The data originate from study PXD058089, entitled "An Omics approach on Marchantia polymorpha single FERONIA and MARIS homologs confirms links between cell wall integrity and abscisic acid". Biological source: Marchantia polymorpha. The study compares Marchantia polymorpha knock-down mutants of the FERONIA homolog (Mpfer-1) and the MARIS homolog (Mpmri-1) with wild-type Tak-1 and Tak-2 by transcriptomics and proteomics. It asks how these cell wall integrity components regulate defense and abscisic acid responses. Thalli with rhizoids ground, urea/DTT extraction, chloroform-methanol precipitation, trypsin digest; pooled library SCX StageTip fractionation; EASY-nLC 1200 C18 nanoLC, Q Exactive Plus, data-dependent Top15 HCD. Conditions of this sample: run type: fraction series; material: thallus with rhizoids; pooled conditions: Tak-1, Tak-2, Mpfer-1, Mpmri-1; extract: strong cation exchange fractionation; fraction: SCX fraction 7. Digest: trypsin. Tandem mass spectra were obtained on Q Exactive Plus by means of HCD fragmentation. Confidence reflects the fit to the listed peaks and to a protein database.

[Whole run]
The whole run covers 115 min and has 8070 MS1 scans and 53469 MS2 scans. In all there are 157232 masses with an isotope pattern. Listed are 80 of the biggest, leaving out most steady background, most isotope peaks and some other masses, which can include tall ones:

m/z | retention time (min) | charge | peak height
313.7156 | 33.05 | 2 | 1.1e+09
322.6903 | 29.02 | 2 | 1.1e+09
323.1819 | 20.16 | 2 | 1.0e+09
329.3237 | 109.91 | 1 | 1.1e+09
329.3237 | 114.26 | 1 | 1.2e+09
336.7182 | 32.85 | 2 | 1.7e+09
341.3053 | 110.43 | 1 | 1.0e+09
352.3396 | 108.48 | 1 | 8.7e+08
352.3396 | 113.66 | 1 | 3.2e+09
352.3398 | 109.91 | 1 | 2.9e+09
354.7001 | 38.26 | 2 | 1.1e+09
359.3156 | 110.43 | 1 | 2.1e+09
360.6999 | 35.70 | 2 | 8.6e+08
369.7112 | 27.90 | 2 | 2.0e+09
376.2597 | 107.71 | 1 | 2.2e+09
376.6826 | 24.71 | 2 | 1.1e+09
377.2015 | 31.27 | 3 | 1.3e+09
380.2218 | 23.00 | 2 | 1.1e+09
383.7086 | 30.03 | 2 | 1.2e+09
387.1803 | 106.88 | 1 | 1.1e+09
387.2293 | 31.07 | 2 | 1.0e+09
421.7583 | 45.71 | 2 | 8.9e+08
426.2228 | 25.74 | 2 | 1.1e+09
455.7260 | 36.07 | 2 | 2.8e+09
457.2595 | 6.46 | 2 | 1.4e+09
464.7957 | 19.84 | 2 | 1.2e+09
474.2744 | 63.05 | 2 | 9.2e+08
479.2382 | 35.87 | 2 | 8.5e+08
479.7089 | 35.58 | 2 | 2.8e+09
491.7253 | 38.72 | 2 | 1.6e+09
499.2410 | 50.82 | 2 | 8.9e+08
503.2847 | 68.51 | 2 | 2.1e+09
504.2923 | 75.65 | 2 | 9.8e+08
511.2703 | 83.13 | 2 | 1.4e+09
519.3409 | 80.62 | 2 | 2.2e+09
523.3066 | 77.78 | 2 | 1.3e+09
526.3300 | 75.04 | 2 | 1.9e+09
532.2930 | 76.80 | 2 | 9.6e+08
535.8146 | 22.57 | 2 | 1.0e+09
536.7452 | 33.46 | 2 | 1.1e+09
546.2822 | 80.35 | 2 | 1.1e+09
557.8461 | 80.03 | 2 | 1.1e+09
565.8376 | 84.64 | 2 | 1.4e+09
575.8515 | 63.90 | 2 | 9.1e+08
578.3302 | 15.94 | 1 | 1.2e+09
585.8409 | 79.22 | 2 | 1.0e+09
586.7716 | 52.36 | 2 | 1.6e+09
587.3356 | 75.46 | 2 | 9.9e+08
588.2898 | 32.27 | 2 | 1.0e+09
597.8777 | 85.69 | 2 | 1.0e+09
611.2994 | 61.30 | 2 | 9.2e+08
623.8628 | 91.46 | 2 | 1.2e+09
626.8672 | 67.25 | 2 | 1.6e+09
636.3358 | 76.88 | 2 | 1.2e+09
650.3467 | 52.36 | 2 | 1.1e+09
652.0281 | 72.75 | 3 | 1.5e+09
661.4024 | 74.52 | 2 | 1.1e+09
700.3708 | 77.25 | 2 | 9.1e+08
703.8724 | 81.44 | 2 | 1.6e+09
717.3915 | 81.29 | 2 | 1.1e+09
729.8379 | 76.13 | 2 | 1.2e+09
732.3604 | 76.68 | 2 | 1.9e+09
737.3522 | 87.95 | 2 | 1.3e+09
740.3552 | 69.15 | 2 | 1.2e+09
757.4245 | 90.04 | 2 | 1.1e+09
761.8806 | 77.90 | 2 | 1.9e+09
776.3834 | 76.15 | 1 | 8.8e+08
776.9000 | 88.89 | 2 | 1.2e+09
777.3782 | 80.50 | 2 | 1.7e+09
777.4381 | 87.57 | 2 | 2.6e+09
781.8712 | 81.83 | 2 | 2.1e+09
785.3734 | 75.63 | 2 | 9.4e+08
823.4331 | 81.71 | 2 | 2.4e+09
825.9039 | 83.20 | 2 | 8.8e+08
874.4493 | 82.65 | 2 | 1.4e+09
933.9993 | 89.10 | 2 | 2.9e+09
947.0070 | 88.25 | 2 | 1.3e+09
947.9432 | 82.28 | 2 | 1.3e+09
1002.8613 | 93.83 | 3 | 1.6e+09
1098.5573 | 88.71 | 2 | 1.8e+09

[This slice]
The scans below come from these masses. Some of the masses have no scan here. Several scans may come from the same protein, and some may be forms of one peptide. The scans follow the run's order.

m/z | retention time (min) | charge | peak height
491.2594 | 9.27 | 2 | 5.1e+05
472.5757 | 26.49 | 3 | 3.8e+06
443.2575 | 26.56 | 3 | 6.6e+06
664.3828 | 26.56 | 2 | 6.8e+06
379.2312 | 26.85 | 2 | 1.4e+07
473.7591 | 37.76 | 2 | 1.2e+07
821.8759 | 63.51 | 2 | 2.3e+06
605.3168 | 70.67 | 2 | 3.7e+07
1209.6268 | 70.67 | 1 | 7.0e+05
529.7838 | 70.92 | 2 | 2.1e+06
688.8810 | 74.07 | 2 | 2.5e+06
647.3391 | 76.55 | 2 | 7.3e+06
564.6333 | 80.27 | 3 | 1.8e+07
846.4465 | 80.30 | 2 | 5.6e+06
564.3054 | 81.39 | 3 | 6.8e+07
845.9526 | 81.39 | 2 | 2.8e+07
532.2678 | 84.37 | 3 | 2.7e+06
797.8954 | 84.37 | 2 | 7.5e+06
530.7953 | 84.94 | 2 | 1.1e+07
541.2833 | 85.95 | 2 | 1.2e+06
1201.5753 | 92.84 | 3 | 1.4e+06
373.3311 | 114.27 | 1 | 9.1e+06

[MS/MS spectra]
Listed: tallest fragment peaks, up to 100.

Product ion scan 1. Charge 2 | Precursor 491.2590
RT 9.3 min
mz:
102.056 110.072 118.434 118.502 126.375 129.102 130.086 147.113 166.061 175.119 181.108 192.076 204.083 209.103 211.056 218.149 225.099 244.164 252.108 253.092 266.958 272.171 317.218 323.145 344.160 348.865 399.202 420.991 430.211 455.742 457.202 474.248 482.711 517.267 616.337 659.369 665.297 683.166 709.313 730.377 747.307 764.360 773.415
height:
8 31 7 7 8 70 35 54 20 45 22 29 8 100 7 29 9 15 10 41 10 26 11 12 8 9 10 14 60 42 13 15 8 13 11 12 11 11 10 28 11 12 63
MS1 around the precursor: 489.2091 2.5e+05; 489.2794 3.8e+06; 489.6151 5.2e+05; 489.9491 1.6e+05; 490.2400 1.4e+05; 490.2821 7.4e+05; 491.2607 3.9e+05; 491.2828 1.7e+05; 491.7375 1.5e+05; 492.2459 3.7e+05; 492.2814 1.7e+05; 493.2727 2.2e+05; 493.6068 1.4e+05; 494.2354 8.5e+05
Ions assigned: 147.113 y1, 218.149 y2, 317.218 y3, 659.369 y6, 773.415 y7, 455.742 y8^2, 209.103 b2, 323.145 b3, 665.297 b6, 764.360 b7, 129.102 y1-18, 130.086 y1-17, 181.108 a2, 252.108 internal HN, 457.202 internal NVQD, 110.072 immonium H
Top hit: AHNVQDVAK
Estimated confidence: 0.99

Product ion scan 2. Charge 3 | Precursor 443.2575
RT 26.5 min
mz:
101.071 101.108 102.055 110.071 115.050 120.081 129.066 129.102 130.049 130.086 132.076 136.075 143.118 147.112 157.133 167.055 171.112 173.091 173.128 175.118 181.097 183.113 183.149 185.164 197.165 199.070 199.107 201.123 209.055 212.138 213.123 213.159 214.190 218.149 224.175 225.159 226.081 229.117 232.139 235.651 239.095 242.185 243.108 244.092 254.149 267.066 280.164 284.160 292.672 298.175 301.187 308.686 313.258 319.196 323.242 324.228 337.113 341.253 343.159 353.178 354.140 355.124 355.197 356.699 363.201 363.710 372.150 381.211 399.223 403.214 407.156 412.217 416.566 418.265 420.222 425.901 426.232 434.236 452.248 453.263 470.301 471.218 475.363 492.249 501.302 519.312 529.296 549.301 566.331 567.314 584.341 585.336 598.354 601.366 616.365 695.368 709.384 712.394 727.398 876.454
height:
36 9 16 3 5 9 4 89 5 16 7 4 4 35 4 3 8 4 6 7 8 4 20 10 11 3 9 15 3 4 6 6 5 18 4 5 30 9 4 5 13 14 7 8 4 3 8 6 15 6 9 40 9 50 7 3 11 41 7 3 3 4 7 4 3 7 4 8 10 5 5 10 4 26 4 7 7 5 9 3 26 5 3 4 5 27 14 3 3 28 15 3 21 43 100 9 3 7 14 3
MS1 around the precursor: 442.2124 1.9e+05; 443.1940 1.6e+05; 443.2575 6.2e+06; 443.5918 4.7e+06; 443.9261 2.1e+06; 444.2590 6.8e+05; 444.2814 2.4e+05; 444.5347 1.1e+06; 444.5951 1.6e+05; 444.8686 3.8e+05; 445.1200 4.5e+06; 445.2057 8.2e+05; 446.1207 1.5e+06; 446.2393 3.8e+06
Ions assigned: 147.112 y1, 218.149 y2, 319.196 y3, 418.265 y4, 519.312 y5, 616.365 y6, 308.686 y6^2, 242.185 b2, 341.253 b3, 235.651 b4^2, 584.341 b5, 292.672 b5^2, 712.394 b6, 356.699 b6^2, 129.102 y1-18, 130.086 y1-17, 201.123 y2-17, 301.187 y3-18, 501.302 y5-18, 598.354 y6-18, 727.398 y7-17, 363.710 y7-18^2, 224.175 b2-18, 225.159 b2-17, 323.242 b3-18, 324.228 b3-17, 566.331 b5-18, 567.314 b5-17, 284.160 b5-17^2, 695.368 b6-17, 101.108 a1, 214.190 a2, 313.258 a3, 171.112 internal PT-28, 173.091 internal TA, 181.097 internal PT-18, 185.164 internal IV-28, 199.107 internal PT, 213.159 internal IV, 226.081 internal EN-18, 229.117 internal VE, 243.108 internal NQ, 244.092 internal EN, 280.164 internal PTV-18, 298.175 internal PTV, 343.159 internal VEN, 354.140 internal ENQ-18, 372.150 internal ENQ, 399.223 internal PTVT, 426.232 internal QPTV, 471.218 internal VENQ, 101.071 immonium Q, 102.055 immonium E
Top hit: KIVENQPTVTAK
Estimated confidence: 0.99

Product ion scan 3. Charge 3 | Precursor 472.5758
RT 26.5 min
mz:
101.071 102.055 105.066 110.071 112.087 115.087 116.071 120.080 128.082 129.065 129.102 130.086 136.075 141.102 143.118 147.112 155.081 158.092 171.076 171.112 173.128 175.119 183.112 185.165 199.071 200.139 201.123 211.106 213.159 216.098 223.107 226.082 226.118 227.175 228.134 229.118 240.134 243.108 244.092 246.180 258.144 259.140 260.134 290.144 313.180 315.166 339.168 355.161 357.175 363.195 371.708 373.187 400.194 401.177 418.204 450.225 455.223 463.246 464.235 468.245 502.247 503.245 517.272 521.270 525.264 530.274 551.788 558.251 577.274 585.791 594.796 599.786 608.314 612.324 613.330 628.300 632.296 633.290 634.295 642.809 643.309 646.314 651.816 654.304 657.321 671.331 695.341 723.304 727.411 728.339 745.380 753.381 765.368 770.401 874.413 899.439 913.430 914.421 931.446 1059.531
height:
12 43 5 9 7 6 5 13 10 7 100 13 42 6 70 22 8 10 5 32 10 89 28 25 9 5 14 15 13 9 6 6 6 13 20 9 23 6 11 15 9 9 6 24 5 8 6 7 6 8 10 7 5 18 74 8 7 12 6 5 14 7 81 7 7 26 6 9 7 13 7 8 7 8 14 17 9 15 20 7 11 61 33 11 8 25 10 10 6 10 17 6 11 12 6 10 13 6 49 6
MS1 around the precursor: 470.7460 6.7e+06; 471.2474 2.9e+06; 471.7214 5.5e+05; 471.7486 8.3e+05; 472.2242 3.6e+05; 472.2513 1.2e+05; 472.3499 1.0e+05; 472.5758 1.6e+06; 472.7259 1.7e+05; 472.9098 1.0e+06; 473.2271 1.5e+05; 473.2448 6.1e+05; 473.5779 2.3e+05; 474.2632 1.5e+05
Ions assigned: 175.119 y1, 290.144 y2, 418.204 y3, 517.272 y4, 259.140 y4^2, 646.314 y5, 745.380 y6, 931.446 y8, 1059.531 y9, 530.274 y9^2, 594.796 y10^2, 651.816 y11^2, 228.134 b2, 357.175 b3, 671.331 b6, 770.401 b7, 899.439 b8, 450.225 b8^2, 158.092 y1-17, 400.194 y3-18, 401.177 y3-17, 628.300 y5-18, 913.430 y8-18, 914.421 y8-17, 521.270 y9-18^2, 585.791 y10-18^2, 642.809 y11-18^2, 643.309 y11-17^2, 211.106 b2-17, 339.168 b3-18, 468.245 b4-17, 525.264 b5-17, 654.304 b6-17, 753.381 b7-17, 200.139 a2, 201.123 internal EV-28, 216.098 internal NE-28, 226.082 internal NE-18, 229.118 internal EV, 240.134 internal EK-18, 244.092 internal NE, 258.144 internal EK, 315.166 internal EKG, 101.071 immonium Q, 102.055 immonium E, 112.087 immonium R-17
Top hit: LNEKGEVEVQDR
Estimated confidence: 0.99

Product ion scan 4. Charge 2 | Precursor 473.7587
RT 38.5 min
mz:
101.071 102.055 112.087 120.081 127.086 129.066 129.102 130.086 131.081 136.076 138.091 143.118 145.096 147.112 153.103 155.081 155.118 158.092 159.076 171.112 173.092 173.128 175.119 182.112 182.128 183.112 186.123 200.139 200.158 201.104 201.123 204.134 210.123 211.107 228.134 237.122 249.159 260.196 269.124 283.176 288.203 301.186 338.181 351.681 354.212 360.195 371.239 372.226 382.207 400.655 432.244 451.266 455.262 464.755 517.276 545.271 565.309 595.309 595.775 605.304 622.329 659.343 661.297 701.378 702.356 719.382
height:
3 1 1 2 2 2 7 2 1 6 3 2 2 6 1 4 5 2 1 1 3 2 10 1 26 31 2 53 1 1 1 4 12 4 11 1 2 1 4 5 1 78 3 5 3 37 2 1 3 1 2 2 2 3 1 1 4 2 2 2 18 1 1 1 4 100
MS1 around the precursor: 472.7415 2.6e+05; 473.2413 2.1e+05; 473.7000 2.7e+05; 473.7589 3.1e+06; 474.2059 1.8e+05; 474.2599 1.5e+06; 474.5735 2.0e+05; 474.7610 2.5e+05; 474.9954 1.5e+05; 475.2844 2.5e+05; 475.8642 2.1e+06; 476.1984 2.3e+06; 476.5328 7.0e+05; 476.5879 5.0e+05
Ions assigned: 175.119 y1, 338.181 y2, 451.266 y3, 565.309 y4, 622.329 y5, 719.382 y6, 360.195 y6^2, 228.134 b2, 382.207 b4, 158.092 y1-17, 605.304 y5-17, 702.356 y6-17, 351.681 y6-17^2, 210.123 b2-18, 211.107 b2-17, 101.071 a1, 200.139 a2, 354.212 a4, 464.755 precursor-18^2, 127.086 internal PG-28, 155.081 internal PG, 269.124 internal PGN, 545.271 internal PGNLY, 112.087 immonium R-17, 136.076 immonium Y
Top hit: QVPGNLYR
Estimated confidence: 0.99

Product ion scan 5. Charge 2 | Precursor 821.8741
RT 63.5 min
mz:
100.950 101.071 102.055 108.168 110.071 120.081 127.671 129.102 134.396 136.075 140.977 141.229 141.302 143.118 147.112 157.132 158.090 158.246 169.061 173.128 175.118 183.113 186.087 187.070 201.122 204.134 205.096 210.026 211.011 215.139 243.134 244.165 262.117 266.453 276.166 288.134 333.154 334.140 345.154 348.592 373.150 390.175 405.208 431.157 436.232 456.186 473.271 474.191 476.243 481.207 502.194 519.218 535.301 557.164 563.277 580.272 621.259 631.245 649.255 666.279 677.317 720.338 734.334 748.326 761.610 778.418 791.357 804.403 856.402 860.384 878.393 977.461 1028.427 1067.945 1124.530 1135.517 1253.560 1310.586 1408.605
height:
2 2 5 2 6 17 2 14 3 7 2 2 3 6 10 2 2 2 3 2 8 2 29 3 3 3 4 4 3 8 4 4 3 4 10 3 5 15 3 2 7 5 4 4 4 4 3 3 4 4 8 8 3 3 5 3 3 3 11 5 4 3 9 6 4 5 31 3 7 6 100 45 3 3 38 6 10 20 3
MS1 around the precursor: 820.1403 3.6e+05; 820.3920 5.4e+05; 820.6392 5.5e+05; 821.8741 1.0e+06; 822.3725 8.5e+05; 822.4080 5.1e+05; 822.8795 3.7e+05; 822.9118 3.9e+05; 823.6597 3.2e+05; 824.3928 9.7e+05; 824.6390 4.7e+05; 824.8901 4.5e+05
Ions assigned: 175.118 y1, 276.166 y2, 405.208 y3, 476.243 y4, 563.277 y5, 677.317 y6, 734.334 y7, 791.357 y8, 878.393 y9, 977.461 y10, 1124.530 y11, 1253.560 y12, 1310.586 y13, 186.087 b2, 333.154 b3, 390.175 b4, 519.218 b5, 666.279 b6, 860.384 y9-18, 720.338 y14-18^2, 169.061 b2-17, 373.150 b4-17, 502.194 b5-17, 649.255 b6-17, 748.326 b7-17, 158.090 a2, 187.070 internal GE, 205.096 internal FG, 262.117 internal NF, 334.140 internal FGE, 481.207 internal FGEF, 102.055 immonium E, 120.081 immonium F
Top hit: ANFGEFVSGGNSAETR
Estimated confidence: 0.99

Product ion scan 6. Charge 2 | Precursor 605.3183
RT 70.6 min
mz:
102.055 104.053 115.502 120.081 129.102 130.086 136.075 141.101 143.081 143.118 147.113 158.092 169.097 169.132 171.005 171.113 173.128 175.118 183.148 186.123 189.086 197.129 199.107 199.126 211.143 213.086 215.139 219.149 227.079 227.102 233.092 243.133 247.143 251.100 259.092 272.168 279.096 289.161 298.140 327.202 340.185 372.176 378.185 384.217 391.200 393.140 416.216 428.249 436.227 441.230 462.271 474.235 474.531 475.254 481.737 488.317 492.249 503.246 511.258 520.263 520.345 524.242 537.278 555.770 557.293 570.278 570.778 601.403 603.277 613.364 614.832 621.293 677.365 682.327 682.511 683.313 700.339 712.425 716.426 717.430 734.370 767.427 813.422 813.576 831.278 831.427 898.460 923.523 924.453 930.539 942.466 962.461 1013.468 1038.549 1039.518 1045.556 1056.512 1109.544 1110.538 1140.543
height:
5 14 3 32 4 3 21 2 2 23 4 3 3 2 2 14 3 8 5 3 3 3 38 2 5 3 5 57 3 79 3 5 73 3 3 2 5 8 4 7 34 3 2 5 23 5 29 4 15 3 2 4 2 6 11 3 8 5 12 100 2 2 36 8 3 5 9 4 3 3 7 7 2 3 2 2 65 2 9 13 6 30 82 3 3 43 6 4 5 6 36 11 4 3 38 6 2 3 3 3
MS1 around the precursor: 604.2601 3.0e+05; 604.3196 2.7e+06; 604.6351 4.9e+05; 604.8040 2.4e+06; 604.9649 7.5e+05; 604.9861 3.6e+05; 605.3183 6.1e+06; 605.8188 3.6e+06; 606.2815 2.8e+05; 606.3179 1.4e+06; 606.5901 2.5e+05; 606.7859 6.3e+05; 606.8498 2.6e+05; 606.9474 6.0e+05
Ions assigned: 175.118 y1, 289.161 y3, 436.227 y4, 537.278 y5, 700.339 y6, 813.422 y7, 942.466 y8, 1039.518 y9, 520.263 y9^2, 171.113 b2, 158.092 y1-17, 682.327 y6-18, 683.313 y6-17, 924.453 y8-18, 511.258 y9-18^2, 143.118 a2, 141.101 internal AP-28, 169.097 internal AP, 199.107 internal PE-28, 215.139 internal EL-28, 227.102 internal PE, 243.133 internal EL, 298.140 internal APE, 340.185 internal PEL, 503.246 internal PELY, 102.055 immonium E, 120.081 immonium F, 136.075 immonium Y
Top hit: VAPELYTFGGR
Estimated confidence: 0.99

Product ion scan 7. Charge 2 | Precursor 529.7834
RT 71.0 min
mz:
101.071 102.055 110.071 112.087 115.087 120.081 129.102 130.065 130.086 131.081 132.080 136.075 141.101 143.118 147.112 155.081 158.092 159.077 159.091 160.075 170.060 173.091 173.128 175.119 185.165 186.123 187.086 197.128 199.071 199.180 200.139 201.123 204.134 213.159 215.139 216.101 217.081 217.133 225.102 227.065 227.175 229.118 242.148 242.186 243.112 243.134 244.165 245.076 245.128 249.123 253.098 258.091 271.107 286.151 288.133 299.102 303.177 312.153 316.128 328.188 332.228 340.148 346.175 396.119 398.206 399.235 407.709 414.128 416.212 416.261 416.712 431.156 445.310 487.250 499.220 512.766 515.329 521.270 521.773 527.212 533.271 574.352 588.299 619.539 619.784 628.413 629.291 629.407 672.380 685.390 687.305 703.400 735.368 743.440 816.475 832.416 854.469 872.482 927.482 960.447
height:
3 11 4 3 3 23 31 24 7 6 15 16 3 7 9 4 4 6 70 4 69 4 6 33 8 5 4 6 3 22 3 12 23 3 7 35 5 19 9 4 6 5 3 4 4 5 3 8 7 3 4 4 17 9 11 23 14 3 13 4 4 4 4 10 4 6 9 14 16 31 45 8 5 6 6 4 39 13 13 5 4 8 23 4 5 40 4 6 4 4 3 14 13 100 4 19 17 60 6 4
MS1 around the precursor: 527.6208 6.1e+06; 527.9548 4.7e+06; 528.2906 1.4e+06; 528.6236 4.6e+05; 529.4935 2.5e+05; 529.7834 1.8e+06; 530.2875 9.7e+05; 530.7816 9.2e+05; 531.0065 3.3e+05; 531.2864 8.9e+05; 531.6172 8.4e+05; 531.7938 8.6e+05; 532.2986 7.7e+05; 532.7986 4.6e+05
Ions assigned: 175.119 y1, 303.177 y2, 416.261 y3, 515.329 y4, 628.413 y5, 743.440 y6, 872.482 y7, 316.128 b2, 431.156 b3, 158.092 y1-17, 286.151 y2-17, 399.235 y3-17, 854.469 y7-18, 288.133 a2, 521.270 precursor-17^2, 328.188 internal DLV, 101.071 immonium Q, 102.055 immonium E, 112.087 immonium R-17, 159.091 immonium W, 521.773 precursor-17^2+i
Top hit: WEDLVLQR
Estimated confidence: 0.99

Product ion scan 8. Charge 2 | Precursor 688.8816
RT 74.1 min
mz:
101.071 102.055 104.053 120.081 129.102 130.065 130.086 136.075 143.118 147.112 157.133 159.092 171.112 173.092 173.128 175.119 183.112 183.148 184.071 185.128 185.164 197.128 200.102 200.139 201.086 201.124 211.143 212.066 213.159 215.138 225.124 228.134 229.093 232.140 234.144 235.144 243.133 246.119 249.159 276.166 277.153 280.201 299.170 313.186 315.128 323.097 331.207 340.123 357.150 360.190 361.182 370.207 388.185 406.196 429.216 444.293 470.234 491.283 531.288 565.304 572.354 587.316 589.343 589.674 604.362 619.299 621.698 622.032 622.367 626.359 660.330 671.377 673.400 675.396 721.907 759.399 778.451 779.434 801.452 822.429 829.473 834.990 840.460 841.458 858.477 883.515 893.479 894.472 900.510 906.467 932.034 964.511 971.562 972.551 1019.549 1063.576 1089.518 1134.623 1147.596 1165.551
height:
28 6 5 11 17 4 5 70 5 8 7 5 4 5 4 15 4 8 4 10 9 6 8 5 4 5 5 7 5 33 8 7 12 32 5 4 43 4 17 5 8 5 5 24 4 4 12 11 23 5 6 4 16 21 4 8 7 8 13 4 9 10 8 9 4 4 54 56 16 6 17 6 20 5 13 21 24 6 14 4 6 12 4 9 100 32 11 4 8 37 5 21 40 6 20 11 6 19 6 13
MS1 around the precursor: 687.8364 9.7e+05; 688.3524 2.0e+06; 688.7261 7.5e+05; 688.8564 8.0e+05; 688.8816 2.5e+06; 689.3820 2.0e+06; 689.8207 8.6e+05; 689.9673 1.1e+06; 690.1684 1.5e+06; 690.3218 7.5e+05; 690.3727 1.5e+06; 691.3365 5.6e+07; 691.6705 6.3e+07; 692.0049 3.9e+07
Ions assigned: 175.119 y1, 232.140 y2, 331.207 y3, 444.293 y4, 572.354 y5, 673.400 y6, 801.452 y7, 858.477 y8, 971.562 y9, 1134.623 y10, 243.133 b2, 406.196 b3, 840.460 y8-18, 841.458 y8-17, 225.124 b2-18, 388.185 b3-18, 102.055 a1, 215.138 a2, 299.170 internal LGQ, 101.071 immonium Q, 136.075 immonium Y
Top hit: ELYLGQTQLVGR
Estimated confidence: 0.99

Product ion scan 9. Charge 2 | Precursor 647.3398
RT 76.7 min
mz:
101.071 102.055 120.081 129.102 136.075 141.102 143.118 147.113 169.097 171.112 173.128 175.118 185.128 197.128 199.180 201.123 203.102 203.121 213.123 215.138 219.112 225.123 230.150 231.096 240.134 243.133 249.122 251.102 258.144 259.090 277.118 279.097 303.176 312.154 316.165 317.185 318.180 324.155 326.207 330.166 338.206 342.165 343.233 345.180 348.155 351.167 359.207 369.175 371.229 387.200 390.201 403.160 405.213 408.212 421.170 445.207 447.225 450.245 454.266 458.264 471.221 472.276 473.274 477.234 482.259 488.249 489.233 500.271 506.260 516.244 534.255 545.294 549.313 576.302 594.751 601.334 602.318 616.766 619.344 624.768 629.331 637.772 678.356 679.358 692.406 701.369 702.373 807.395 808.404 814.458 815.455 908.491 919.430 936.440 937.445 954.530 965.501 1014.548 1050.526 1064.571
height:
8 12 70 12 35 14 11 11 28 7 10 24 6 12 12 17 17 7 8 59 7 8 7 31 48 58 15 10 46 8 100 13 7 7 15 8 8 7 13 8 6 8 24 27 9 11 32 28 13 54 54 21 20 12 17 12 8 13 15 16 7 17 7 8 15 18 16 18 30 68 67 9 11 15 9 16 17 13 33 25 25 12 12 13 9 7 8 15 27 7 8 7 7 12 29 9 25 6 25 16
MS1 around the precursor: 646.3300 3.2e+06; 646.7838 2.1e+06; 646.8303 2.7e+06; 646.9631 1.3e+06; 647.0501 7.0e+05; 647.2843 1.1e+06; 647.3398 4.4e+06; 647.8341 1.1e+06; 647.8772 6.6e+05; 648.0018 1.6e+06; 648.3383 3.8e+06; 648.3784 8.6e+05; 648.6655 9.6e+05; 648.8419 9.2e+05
Ions assigned: 175.118 y1, 303.176 y2, 450.245 y3, 549.313 y4, 678.356 y5, 807.395 y6, 936.440 y7, 243.133 b2, 225.123 b2-18, 338.206 b3-18, 102.055 a1, 215.138 a2, 101.071 immonium Q, 120.081 immonium F, 679.358 y5+i, 808.404 y6+i, 937.445 y7+i
Top hit: ELLEEEVFQR via the M+2 peak
Estimated confidence: 0.90

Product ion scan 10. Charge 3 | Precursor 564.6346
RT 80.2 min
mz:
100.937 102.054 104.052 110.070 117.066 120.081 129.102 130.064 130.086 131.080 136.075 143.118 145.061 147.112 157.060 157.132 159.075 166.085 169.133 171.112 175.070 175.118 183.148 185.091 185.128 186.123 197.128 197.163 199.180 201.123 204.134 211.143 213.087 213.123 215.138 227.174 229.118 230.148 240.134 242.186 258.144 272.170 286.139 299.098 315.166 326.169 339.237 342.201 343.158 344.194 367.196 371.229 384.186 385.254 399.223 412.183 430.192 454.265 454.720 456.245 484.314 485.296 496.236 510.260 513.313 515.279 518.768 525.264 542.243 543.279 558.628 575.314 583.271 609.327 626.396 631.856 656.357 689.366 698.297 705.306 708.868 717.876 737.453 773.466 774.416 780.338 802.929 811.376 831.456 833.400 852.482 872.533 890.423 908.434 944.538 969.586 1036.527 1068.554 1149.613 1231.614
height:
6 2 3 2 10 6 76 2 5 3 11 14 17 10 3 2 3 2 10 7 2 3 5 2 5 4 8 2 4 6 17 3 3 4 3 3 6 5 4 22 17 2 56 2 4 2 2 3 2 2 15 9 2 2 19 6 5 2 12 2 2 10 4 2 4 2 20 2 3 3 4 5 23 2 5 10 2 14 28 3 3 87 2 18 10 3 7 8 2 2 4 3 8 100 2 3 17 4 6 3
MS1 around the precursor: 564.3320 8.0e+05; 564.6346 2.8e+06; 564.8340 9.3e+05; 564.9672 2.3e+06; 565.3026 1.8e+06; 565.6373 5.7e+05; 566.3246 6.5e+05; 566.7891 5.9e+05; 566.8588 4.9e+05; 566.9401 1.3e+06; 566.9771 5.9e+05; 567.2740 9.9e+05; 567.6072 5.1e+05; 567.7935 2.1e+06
Ions assigned: 147.112 y1, 204.134 y2, 367.196 y3, 496.236 y4, 583.271 y5, 698.297 y6, 811.376 y7, 908.434 y8, 454.720 y8^2, 1036.527 y9, 518.768 y9^2, 1149.613 y10, 575.314 y10^2, 631.856 y11^2, 689.366 y12^2, 717.876 y13^2, 774.416 y14^2, 802.929 y15^2, 145.061 b2, 258.144 b3, 315.166 b4, 430.192 b5, 543.279 b6, 656.357 b7, 129.102 y1-18, 130.086 y1-17, 186.123 y2-18, 890.423 y8-18, 510.260 y9-17^2, 708.868 y13-18^2, 240.134 b3-18, 412.183 b5-18, 525.264 b6-18, 117.066 a2, 230.148 a3, 515.279 a6, 558.628 precursor-18^3, 143.118 internal GI-28, 171.112 internal GI, 183.148 internal PL-28, 199.180 internal IL-28, 201.123 internal DI-28, 211.143 internal PL, 227.174 internal IL, 229.118 internal DI, 242.186 internal LK, 286.139 internal IGD, 326.169 internal PLN[+0.9840], 339.237 internal LKP, 342.201 internal DIL, 343.158 internal GIGD, 399.223 internal IGDI, 454.265 internal KPLN[+0.9840], 542.243 internal PLN[+0.9840]SE, 705.306 internal PLN[+0.9840]SEY, 102.054 immonium E, 136.075 immonium Y
Top hit: SGIGDILKPLN[+0.9840]SEYGK
Estimated confidence: 0.99

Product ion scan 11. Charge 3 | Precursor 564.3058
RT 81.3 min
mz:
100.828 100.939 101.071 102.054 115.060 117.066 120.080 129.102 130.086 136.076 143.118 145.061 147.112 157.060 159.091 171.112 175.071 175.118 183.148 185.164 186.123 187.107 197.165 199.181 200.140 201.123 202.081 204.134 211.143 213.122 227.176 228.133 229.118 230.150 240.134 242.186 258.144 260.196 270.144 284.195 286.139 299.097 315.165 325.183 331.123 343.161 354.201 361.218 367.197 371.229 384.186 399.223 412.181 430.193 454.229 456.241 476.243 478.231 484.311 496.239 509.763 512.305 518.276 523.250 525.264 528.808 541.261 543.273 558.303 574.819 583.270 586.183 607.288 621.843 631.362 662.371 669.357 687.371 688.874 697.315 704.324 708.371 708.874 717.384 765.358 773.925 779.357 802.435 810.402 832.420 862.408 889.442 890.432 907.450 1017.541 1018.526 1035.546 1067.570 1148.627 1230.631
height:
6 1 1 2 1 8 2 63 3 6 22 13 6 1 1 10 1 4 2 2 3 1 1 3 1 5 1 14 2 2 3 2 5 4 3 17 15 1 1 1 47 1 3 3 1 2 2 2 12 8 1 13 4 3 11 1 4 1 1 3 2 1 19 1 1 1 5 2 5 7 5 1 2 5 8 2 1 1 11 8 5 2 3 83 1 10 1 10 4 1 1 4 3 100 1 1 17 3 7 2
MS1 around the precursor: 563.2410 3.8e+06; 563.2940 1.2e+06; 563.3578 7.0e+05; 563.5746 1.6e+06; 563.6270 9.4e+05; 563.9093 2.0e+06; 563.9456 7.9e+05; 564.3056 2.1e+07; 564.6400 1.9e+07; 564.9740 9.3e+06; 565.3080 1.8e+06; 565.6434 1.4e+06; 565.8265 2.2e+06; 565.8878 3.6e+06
Relative to scan 10, this peptide measures about 0.99 Da lighter. Recurring here: that scan's b4, b5, b6, y1, y2, y3, y4 and y5. Shifted by that mass, divided by the ion's charge: that scan's y6 to 697.315, y7 to 810.402, y8 to 907.450, y8^2 to 454.229, y9 to 1035.546.
Ions assigned: 147.112 y1, 204.134 y2, 367.197 y3, 496.239 y4, 583.270 y5, 697.315 y6, 810.402 y7, 907.450 y8, 454.229 y8^2, 1035.546 y9, 518.276 y9^2, 1148.627 y10, 574.819 y10^2, 631.362 y11^2, 688.874 y12^2, 717.384 y13^2, 773.925 y14^2, 802.435 y15^2, 145.061 b2, 258.144 b3, 315.165 b4, 430.193 b5, 543.273 b6, 129.102 y1-18, 130.086 y1-17, 186.123 y2-18, 187.107 y2-17, 478.231 y4-18, 889.442 y8-18, 1017.541 y9-18, 1018.526 y9-17, 509.763 y9-17^2, 708.874 y13-17^2, 240.134 b3-18, 412.181 b5-18, 525.264 b6-18, 117.066 a2, 230.150 a3, 558.303 precursor-18^3, 143.118 internal GI-28, 171.112 internal GI, 183.148 internal PL-28, 199.181 internal IL-28, 200.140 internal LN-28, 201.123 internal DI-28, 202.081 internal NS, 211.143 internal PL, 227.176 internal IL, 228.133 internal LN, 229.118 internal DI, 242.186 internal LK, 286.139 internal IGD, 331.123 internal NSE, 343.161 internal GIGD, 399.223 internal IGDI, 541.261 internal PLNSE, 704.324 internal PLNSEY, 102.054 immonium E, 136.076 immonium Y
Top hit: SGIGDILKPLNSEYGK
Estimated confidence: 0.99

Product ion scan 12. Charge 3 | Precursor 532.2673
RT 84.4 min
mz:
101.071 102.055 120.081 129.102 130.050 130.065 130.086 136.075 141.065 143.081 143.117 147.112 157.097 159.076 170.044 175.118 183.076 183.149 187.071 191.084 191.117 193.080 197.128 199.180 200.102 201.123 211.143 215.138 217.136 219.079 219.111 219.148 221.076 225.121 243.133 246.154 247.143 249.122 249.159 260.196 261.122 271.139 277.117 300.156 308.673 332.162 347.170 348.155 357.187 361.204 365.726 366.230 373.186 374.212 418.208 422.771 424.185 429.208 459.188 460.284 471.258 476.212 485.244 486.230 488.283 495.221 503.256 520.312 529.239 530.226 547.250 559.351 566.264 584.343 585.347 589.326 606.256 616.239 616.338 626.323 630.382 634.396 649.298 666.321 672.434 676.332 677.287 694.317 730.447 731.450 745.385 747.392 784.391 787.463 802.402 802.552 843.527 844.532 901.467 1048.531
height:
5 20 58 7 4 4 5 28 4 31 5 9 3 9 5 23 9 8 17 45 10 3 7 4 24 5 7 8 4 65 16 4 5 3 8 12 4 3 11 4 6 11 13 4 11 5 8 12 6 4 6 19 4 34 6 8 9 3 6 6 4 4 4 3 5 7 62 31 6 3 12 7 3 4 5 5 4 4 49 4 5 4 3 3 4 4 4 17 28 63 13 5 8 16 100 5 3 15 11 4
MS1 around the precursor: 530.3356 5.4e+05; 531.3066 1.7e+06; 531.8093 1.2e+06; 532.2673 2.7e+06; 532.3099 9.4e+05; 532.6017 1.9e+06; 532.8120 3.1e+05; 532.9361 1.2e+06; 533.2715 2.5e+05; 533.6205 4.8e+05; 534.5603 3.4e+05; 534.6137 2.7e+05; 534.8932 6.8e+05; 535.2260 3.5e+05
Ions assigned: 175.118 y1, 246.154 y2, 374.212 y3, 503.256 y4, 616.338 y5, 308.673 y5^2, 745.385 y6, 802.402 y7, 901.467 y8, 1048.531 y9, 200.102 b2, 271.139 b3, 418.208 b4, 547.250 b5, 694.317 b6, 357.187 y3-17, 485.244 y4-18, 486.230 y4-17, 300.156 y5-17^2, 784.391 y7-18, 183.076 b2-17, 529.239 b5-18, 530.226 b5-17, 677.287 b6-17, 666.321 a6, 129.102 internal VG-28, 157.097 internal VG, 159.076 internal GE-28, 187.071 internal GE, 191.117 internal AF-28, 215.138 internal EL-28, 219.111 internal AF, 219.148 internal FV-28, 225.121 internal EL-18, 243.133 internal EL, 247.143 internal FV, 249.122 internal FE-28, 277.117 internal FE, 347.170 internal QAF, 348.155 internal AFE, 424.185 internal FEF, 476.212 internal QAFE, 495.221 internal AFEF, 101.071 immonium Q, 102.055 immonium E, 120.081 immonium F
Top hit: AQAFEFVGELEQAR
Estimated confidence: 0.99

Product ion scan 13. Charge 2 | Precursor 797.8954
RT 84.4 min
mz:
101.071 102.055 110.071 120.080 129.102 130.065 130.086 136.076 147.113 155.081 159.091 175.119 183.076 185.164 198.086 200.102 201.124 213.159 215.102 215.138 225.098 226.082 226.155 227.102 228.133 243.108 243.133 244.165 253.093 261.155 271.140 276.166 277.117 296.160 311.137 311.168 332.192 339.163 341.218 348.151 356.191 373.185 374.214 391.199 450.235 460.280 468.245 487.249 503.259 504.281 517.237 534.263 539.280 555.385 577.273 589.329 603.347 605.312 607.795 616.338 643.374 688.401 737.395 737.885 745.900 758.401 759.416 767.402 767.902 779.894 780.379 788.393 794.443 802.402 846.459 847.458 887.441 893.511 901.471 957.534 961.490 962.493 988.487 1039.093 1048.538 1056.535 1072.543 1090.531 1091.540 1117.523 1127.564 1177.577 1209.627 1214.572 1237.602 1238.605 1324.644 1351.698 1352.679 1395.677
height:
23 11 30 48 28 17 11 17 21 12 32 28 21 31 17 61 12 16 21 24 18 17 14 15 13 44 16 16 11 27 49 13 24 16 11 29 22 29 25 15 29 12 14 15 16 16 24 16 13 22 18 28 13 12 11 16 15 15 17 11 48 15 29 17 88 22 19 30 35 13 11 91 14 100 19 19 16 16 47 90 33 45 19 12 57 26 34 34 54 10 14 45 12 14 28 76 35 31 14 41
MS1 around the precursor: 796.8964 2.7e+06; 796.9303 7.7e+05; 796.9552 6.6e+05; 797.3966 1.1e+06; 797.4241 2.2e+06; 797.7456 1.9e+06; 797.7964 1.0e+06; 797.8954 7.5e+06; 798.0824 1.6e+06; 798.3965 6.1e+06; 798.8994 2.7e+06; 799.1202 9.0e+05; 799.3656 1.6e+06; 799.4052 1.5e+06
The same neutral mass as scan 12, in a different charge state and at about the same time. Shared peaks include scan 12's b3, y1, y3, y4, y5, y7, y8 and y9.
Ions assigned: 175.119 y1, 374.214 y3, 503.259 y4, 616.338 y5, 802.402 y7, 901.471 y8, 1048.538 y9, 1177.577 y10, 1324.644 y11, 1395.677 y12, 200.102 b2, 271.140 b3, 183.076 b2-17, 348.151 internal AFE, 101.071 immonium Q, 102.055 immonium E, 120.080 immonium F
Top hit: AQAFEFVGELEQAR
Estimated confidence: 0.99

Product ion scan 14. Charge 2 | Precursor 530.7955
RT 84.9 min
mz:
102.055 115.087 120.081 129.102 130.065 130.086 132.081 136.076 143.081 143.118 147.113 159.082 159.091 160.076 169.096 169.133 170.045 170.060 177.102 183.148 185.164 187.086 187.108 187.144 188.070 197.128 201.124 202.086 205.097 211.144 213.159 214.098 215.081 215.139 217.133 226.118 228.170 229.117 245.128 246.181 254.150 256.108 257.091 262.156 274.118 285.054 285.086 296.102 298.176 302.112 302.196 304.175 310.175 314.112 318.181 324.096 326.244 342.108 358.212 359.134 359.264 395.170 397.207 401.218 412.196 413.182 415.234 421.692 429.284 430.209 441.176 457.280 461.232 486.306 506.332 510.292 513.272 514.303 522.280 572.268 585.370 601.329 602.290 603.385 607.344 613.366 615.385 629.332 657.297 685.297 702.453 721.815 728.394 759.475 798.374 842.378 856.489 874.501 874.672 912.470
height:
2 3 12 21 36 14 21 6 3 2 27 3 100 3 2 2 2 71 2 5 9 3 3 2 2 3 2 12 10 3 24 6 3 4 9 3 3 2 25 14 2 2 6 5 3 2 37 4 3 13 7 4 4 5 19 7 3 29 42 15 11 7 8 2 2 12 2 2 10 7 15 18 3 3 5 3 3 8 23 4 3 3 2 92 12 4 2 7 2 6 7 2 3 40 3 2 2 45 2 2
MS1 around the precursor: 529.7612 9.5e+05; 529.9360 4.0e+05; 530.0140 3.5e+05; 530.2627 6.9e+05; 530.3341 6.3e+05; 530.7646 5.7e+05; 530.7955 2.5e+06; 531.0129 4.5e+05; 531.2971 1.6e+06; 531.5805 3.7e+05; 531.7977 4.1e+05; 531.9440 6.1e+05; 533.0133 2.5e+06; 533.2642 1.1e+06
Ions assigned: 147.113 y1, 246.181 y2, 359.264 y3, 506.332 y4, 603.385 y5, 302.196 y5^2, 702.453 y6, 759.475 y7, 874.501 y8, 302.112 b2, 359.134 b3, 129.102 y1-18, 130.086 y1-17, 228.170 y2-18, 856.489 y8-18, 274.118 a2, 522.280 precursor-17^2, 254.150 internal GVP, 358.212 internal PFL, 401.218 internal GVPF, 457.280 internal VPFL, 120.081 immonium F, 159.091 immonium W
Top hit: WDGVPFLVK
Estimated confidence: 0.99

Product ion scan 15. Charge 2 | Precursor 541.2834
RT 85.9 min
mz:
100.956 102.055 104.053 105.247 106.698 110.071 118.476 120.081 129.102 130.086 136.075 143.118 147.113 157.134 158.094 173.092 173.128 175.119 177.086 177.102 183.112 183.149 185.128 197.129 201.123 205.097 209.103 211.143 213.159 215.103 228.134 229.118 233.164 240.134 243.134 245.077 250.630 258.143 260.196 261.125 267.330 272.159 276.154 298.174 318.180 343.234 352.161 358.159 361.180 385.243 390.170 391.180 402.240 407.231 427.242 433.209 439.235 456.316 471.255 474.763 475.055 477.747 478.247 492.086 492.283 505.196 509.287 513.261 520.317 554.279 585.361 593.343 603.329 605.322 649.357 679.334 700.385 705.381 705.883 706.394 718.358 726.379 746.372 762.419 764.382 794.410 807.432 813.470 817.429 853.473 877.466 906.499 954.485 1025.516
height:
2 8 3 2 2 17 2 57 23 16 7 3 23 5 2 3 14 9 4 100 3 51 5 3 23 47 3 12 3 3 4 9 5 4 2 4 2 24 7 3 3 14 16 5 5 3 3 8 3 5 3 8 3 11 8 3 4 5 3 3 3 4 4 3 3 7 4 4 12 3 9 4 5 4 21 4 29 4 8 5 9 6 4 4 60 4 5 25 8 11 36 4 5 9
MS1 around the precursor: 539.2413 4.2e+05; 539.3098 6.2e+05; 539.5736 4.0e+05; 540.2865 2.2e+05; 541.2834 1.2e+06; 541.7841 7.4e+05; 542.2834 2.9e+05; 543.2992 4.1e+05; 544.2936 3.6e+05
Ions assigned: 147.113 y1, 260.196 y2, 407.231 y3, 520.317 y4, 649.357 y5, 764.382 y6, 877.466 y7, 439.235 y7^2, 205.097 b2, 318.180 b3, 433.209 b4, 129.102 y1-18, 130.086 y1-17, 343.234 y3-64, 456.316 y4-64, 585.361 y5-64, 700.385 y6-64, 746.372 y6-18, 813.470 y7-64, 177.102 a2, 509.287 precursor-64^2, 201.123 internal LD-28, 229.118 internal LD, 243.134 internal EL, 245.077 internal DE, 261.125 internal LM[+15.9949], 358.159 internal LDE, 390.170 internal ELM[+15.9949], 505.196 internal DELM[+15.9949], 102.055 immonium E, 104.053 immonium M, 120.081 immonium F
Top hit: GFLDELM[+15.9949]LK
Estimated confidence: 0.99

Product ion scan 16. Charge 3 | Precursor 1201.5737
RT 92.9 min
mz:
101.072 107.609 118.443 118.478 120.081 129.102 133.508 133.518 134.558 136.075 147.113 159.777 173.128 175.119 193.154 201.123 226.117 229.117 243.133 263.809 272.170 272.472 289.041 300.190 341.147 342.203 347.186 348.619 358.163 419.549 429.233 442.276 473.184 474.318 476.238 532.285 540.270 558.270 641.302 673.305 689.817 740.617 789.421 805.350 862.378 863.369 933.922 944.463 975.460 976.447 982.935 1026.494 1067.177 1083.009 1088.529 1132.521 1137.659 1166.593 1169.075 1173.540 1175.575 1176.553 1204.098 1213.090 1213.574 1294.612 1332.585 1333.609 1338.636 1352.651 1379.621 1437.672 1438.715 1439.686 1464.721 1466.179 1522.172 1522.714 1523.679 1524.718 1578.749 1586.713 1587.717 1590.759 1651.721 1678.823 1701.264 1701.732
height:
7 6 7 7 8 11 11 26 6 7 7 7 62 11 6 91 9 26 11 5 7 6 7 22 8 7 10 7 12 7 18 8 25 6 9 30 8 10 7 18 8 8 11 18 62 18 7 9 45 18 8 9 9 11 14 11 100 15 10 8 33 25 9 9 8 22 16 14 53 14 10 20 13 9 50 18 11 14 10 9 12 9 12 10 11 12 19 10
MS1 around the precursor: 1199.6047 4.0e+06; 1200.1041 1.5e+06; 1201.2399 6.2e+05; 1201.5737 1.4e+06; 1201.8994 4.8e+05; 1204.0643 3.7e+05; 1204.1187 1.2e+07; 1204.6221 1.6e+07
Ions assigned: 147.113 y1, 347.186 y3, 476.238 y4, 805.350 y7, 862.378 y8, 975.460 y9, 1088.529 y10, 1175.575 y11, 1338.636 y12, 1213.090 y21^2, 1464.721 y25^2, 1586.713 y27^2, 201.123 b2, 300.190 b3, 429.233 b4, 558.270 b5, 673.305 b6, 1332.585 b11, 1213.574 b20^2, 129.102 y1-18, 1590.759 y15-17, 1204.098 y21-18^2, 540.270 b5-18, 173.128 a2, 226.117 internal PQ, 229.117 internal VE, 341.147 internal DPQ, 473.184 internal VEED, 101.072 immonium Q, 136.075 immonium Y
Top hit: TVVEEDPQDYRPYLC[+57.0215]QGLVYSIIGEEAEAEK via the M+2 peak
Estimated confidence: 0.85
Runners-up: TVVEEDPQDYRPYLC[+57.0215]Q[+0.9840]GLVYSIIGEEAEAEK via the M+1 peak (prob. 0.10)

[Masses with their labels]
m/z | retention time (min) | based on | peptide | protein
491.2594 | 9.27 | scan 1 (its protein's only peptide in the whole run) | AHNVQDVAK | DUF676 domain-containing protein (A0A176WML4) (rests on one peptide)
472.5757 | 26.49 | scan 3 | LNEKGEVEVQDR | Uncharacterized protein (A0A176VHY4)
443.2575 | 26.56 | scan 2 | KIVENQPTVTAK | Uncharacterized protein (A0A176VHY4)
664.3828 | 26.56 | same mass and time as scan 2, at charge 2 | KIVENQPTVTAK | Uncharacterized protein (A0A176VHY4)
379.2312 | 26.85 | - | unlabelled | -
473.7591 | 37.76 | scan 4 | QVPGNLYR | Glucose-6-phosphate 1-dehydrogenase (A0AAF6C188)
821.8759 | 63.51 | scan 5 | ANFGEFVSGGNSAETR | RBR-type E3 ubiquitin transferase (A0AAF6BED7)
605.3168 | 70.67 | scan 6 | VAPELYTFGGR | Glucose-6-phosphate 1-dehydrogenase (A0AAF6C188)
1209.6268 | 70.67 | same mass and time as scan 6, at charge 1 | VAPELYTFGGR | Glucose-6-phosphate 1-dehydrogenase (A0AAF6C188)
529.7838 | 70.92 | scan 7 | WEDLVLQR | RBR-type E3 ubiquitin transferase (A0AAF6BED7)
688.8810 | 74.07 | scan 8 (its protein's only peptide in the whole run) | ELYLGQTQLVGR | Protein kinase domain-containing protein (A0AAF6B7K9) (rests on one peptide)
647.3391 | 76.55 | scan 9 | ELLEEEVFQR via the M+2 peak | RBR-type E3 ubiquitin transferase (A0AAF6BED7)
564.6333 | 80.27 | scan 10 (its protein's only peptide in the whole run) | SGIGDILKPLN[+0.9840]SEYGK | psbH (rests on one peptide)
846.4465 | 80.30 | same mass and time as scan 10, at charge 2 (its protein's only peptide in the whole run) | SGIGDILKPLN[+0.9840]SEYGK | psbH (rests on one peptide)
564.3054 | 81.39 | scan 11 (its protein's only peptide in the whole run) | SGIGDILKPLNSEYGK | psbH (rests on one peptide)
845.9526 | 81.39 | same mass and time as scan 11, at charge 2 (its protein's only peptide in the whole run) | SGIGDILKPLNSEYGK | psbH (rests on one peptide)
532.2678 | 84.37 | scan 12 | AQAFEFVGELEQAR | Uncharacterized protein (A0A176VHY4)
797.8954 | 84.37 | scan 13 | AQAFEFVGELEQAR | Uncharacterized protein (A0A176VHY4)
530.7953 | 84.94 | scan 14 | WDGVPFLVK | Glucose-6-phosphate 1-dehydrogenase (A0AAF6C188)
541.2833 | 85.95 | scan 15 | GFLDELM[+15.9949]LK | Uncharacterized protein (A0A176VHY4)
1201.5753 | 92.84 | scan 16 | TVVEEDPQDYRPYLC[+57.0215]QGLVYSIIGEEAEAEK via the M+2 peak | Uncharacterized protein (A0A176VHY4)
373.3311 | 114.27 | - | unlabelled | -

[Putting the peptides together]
- Scans 2, 3, 12, 13, 15 and 16: 5 peptides of Uncharacterized protein (AXG93_2742s1040, A0A176VHY4). These scans cover residues 227-250, 345-358, 437-467 and 484-492 of its 538 residues.
- Scans 4, 6 and 14: 3 peptides of Glucose-6-phosphate 1-dehydrogenase (Mp_7g18890, A0AAF6C188). These scans cover residues 494-502, 520-527 and 627-637 of its 656 residues.
- Scans 5, 7 and 9: 3 peptides of RBR-type E3 ubiquitin transferase (Mp_5g03010, A0AAF6BED7). These scans cover residues 47-62 and 467-484 of its 714 residues.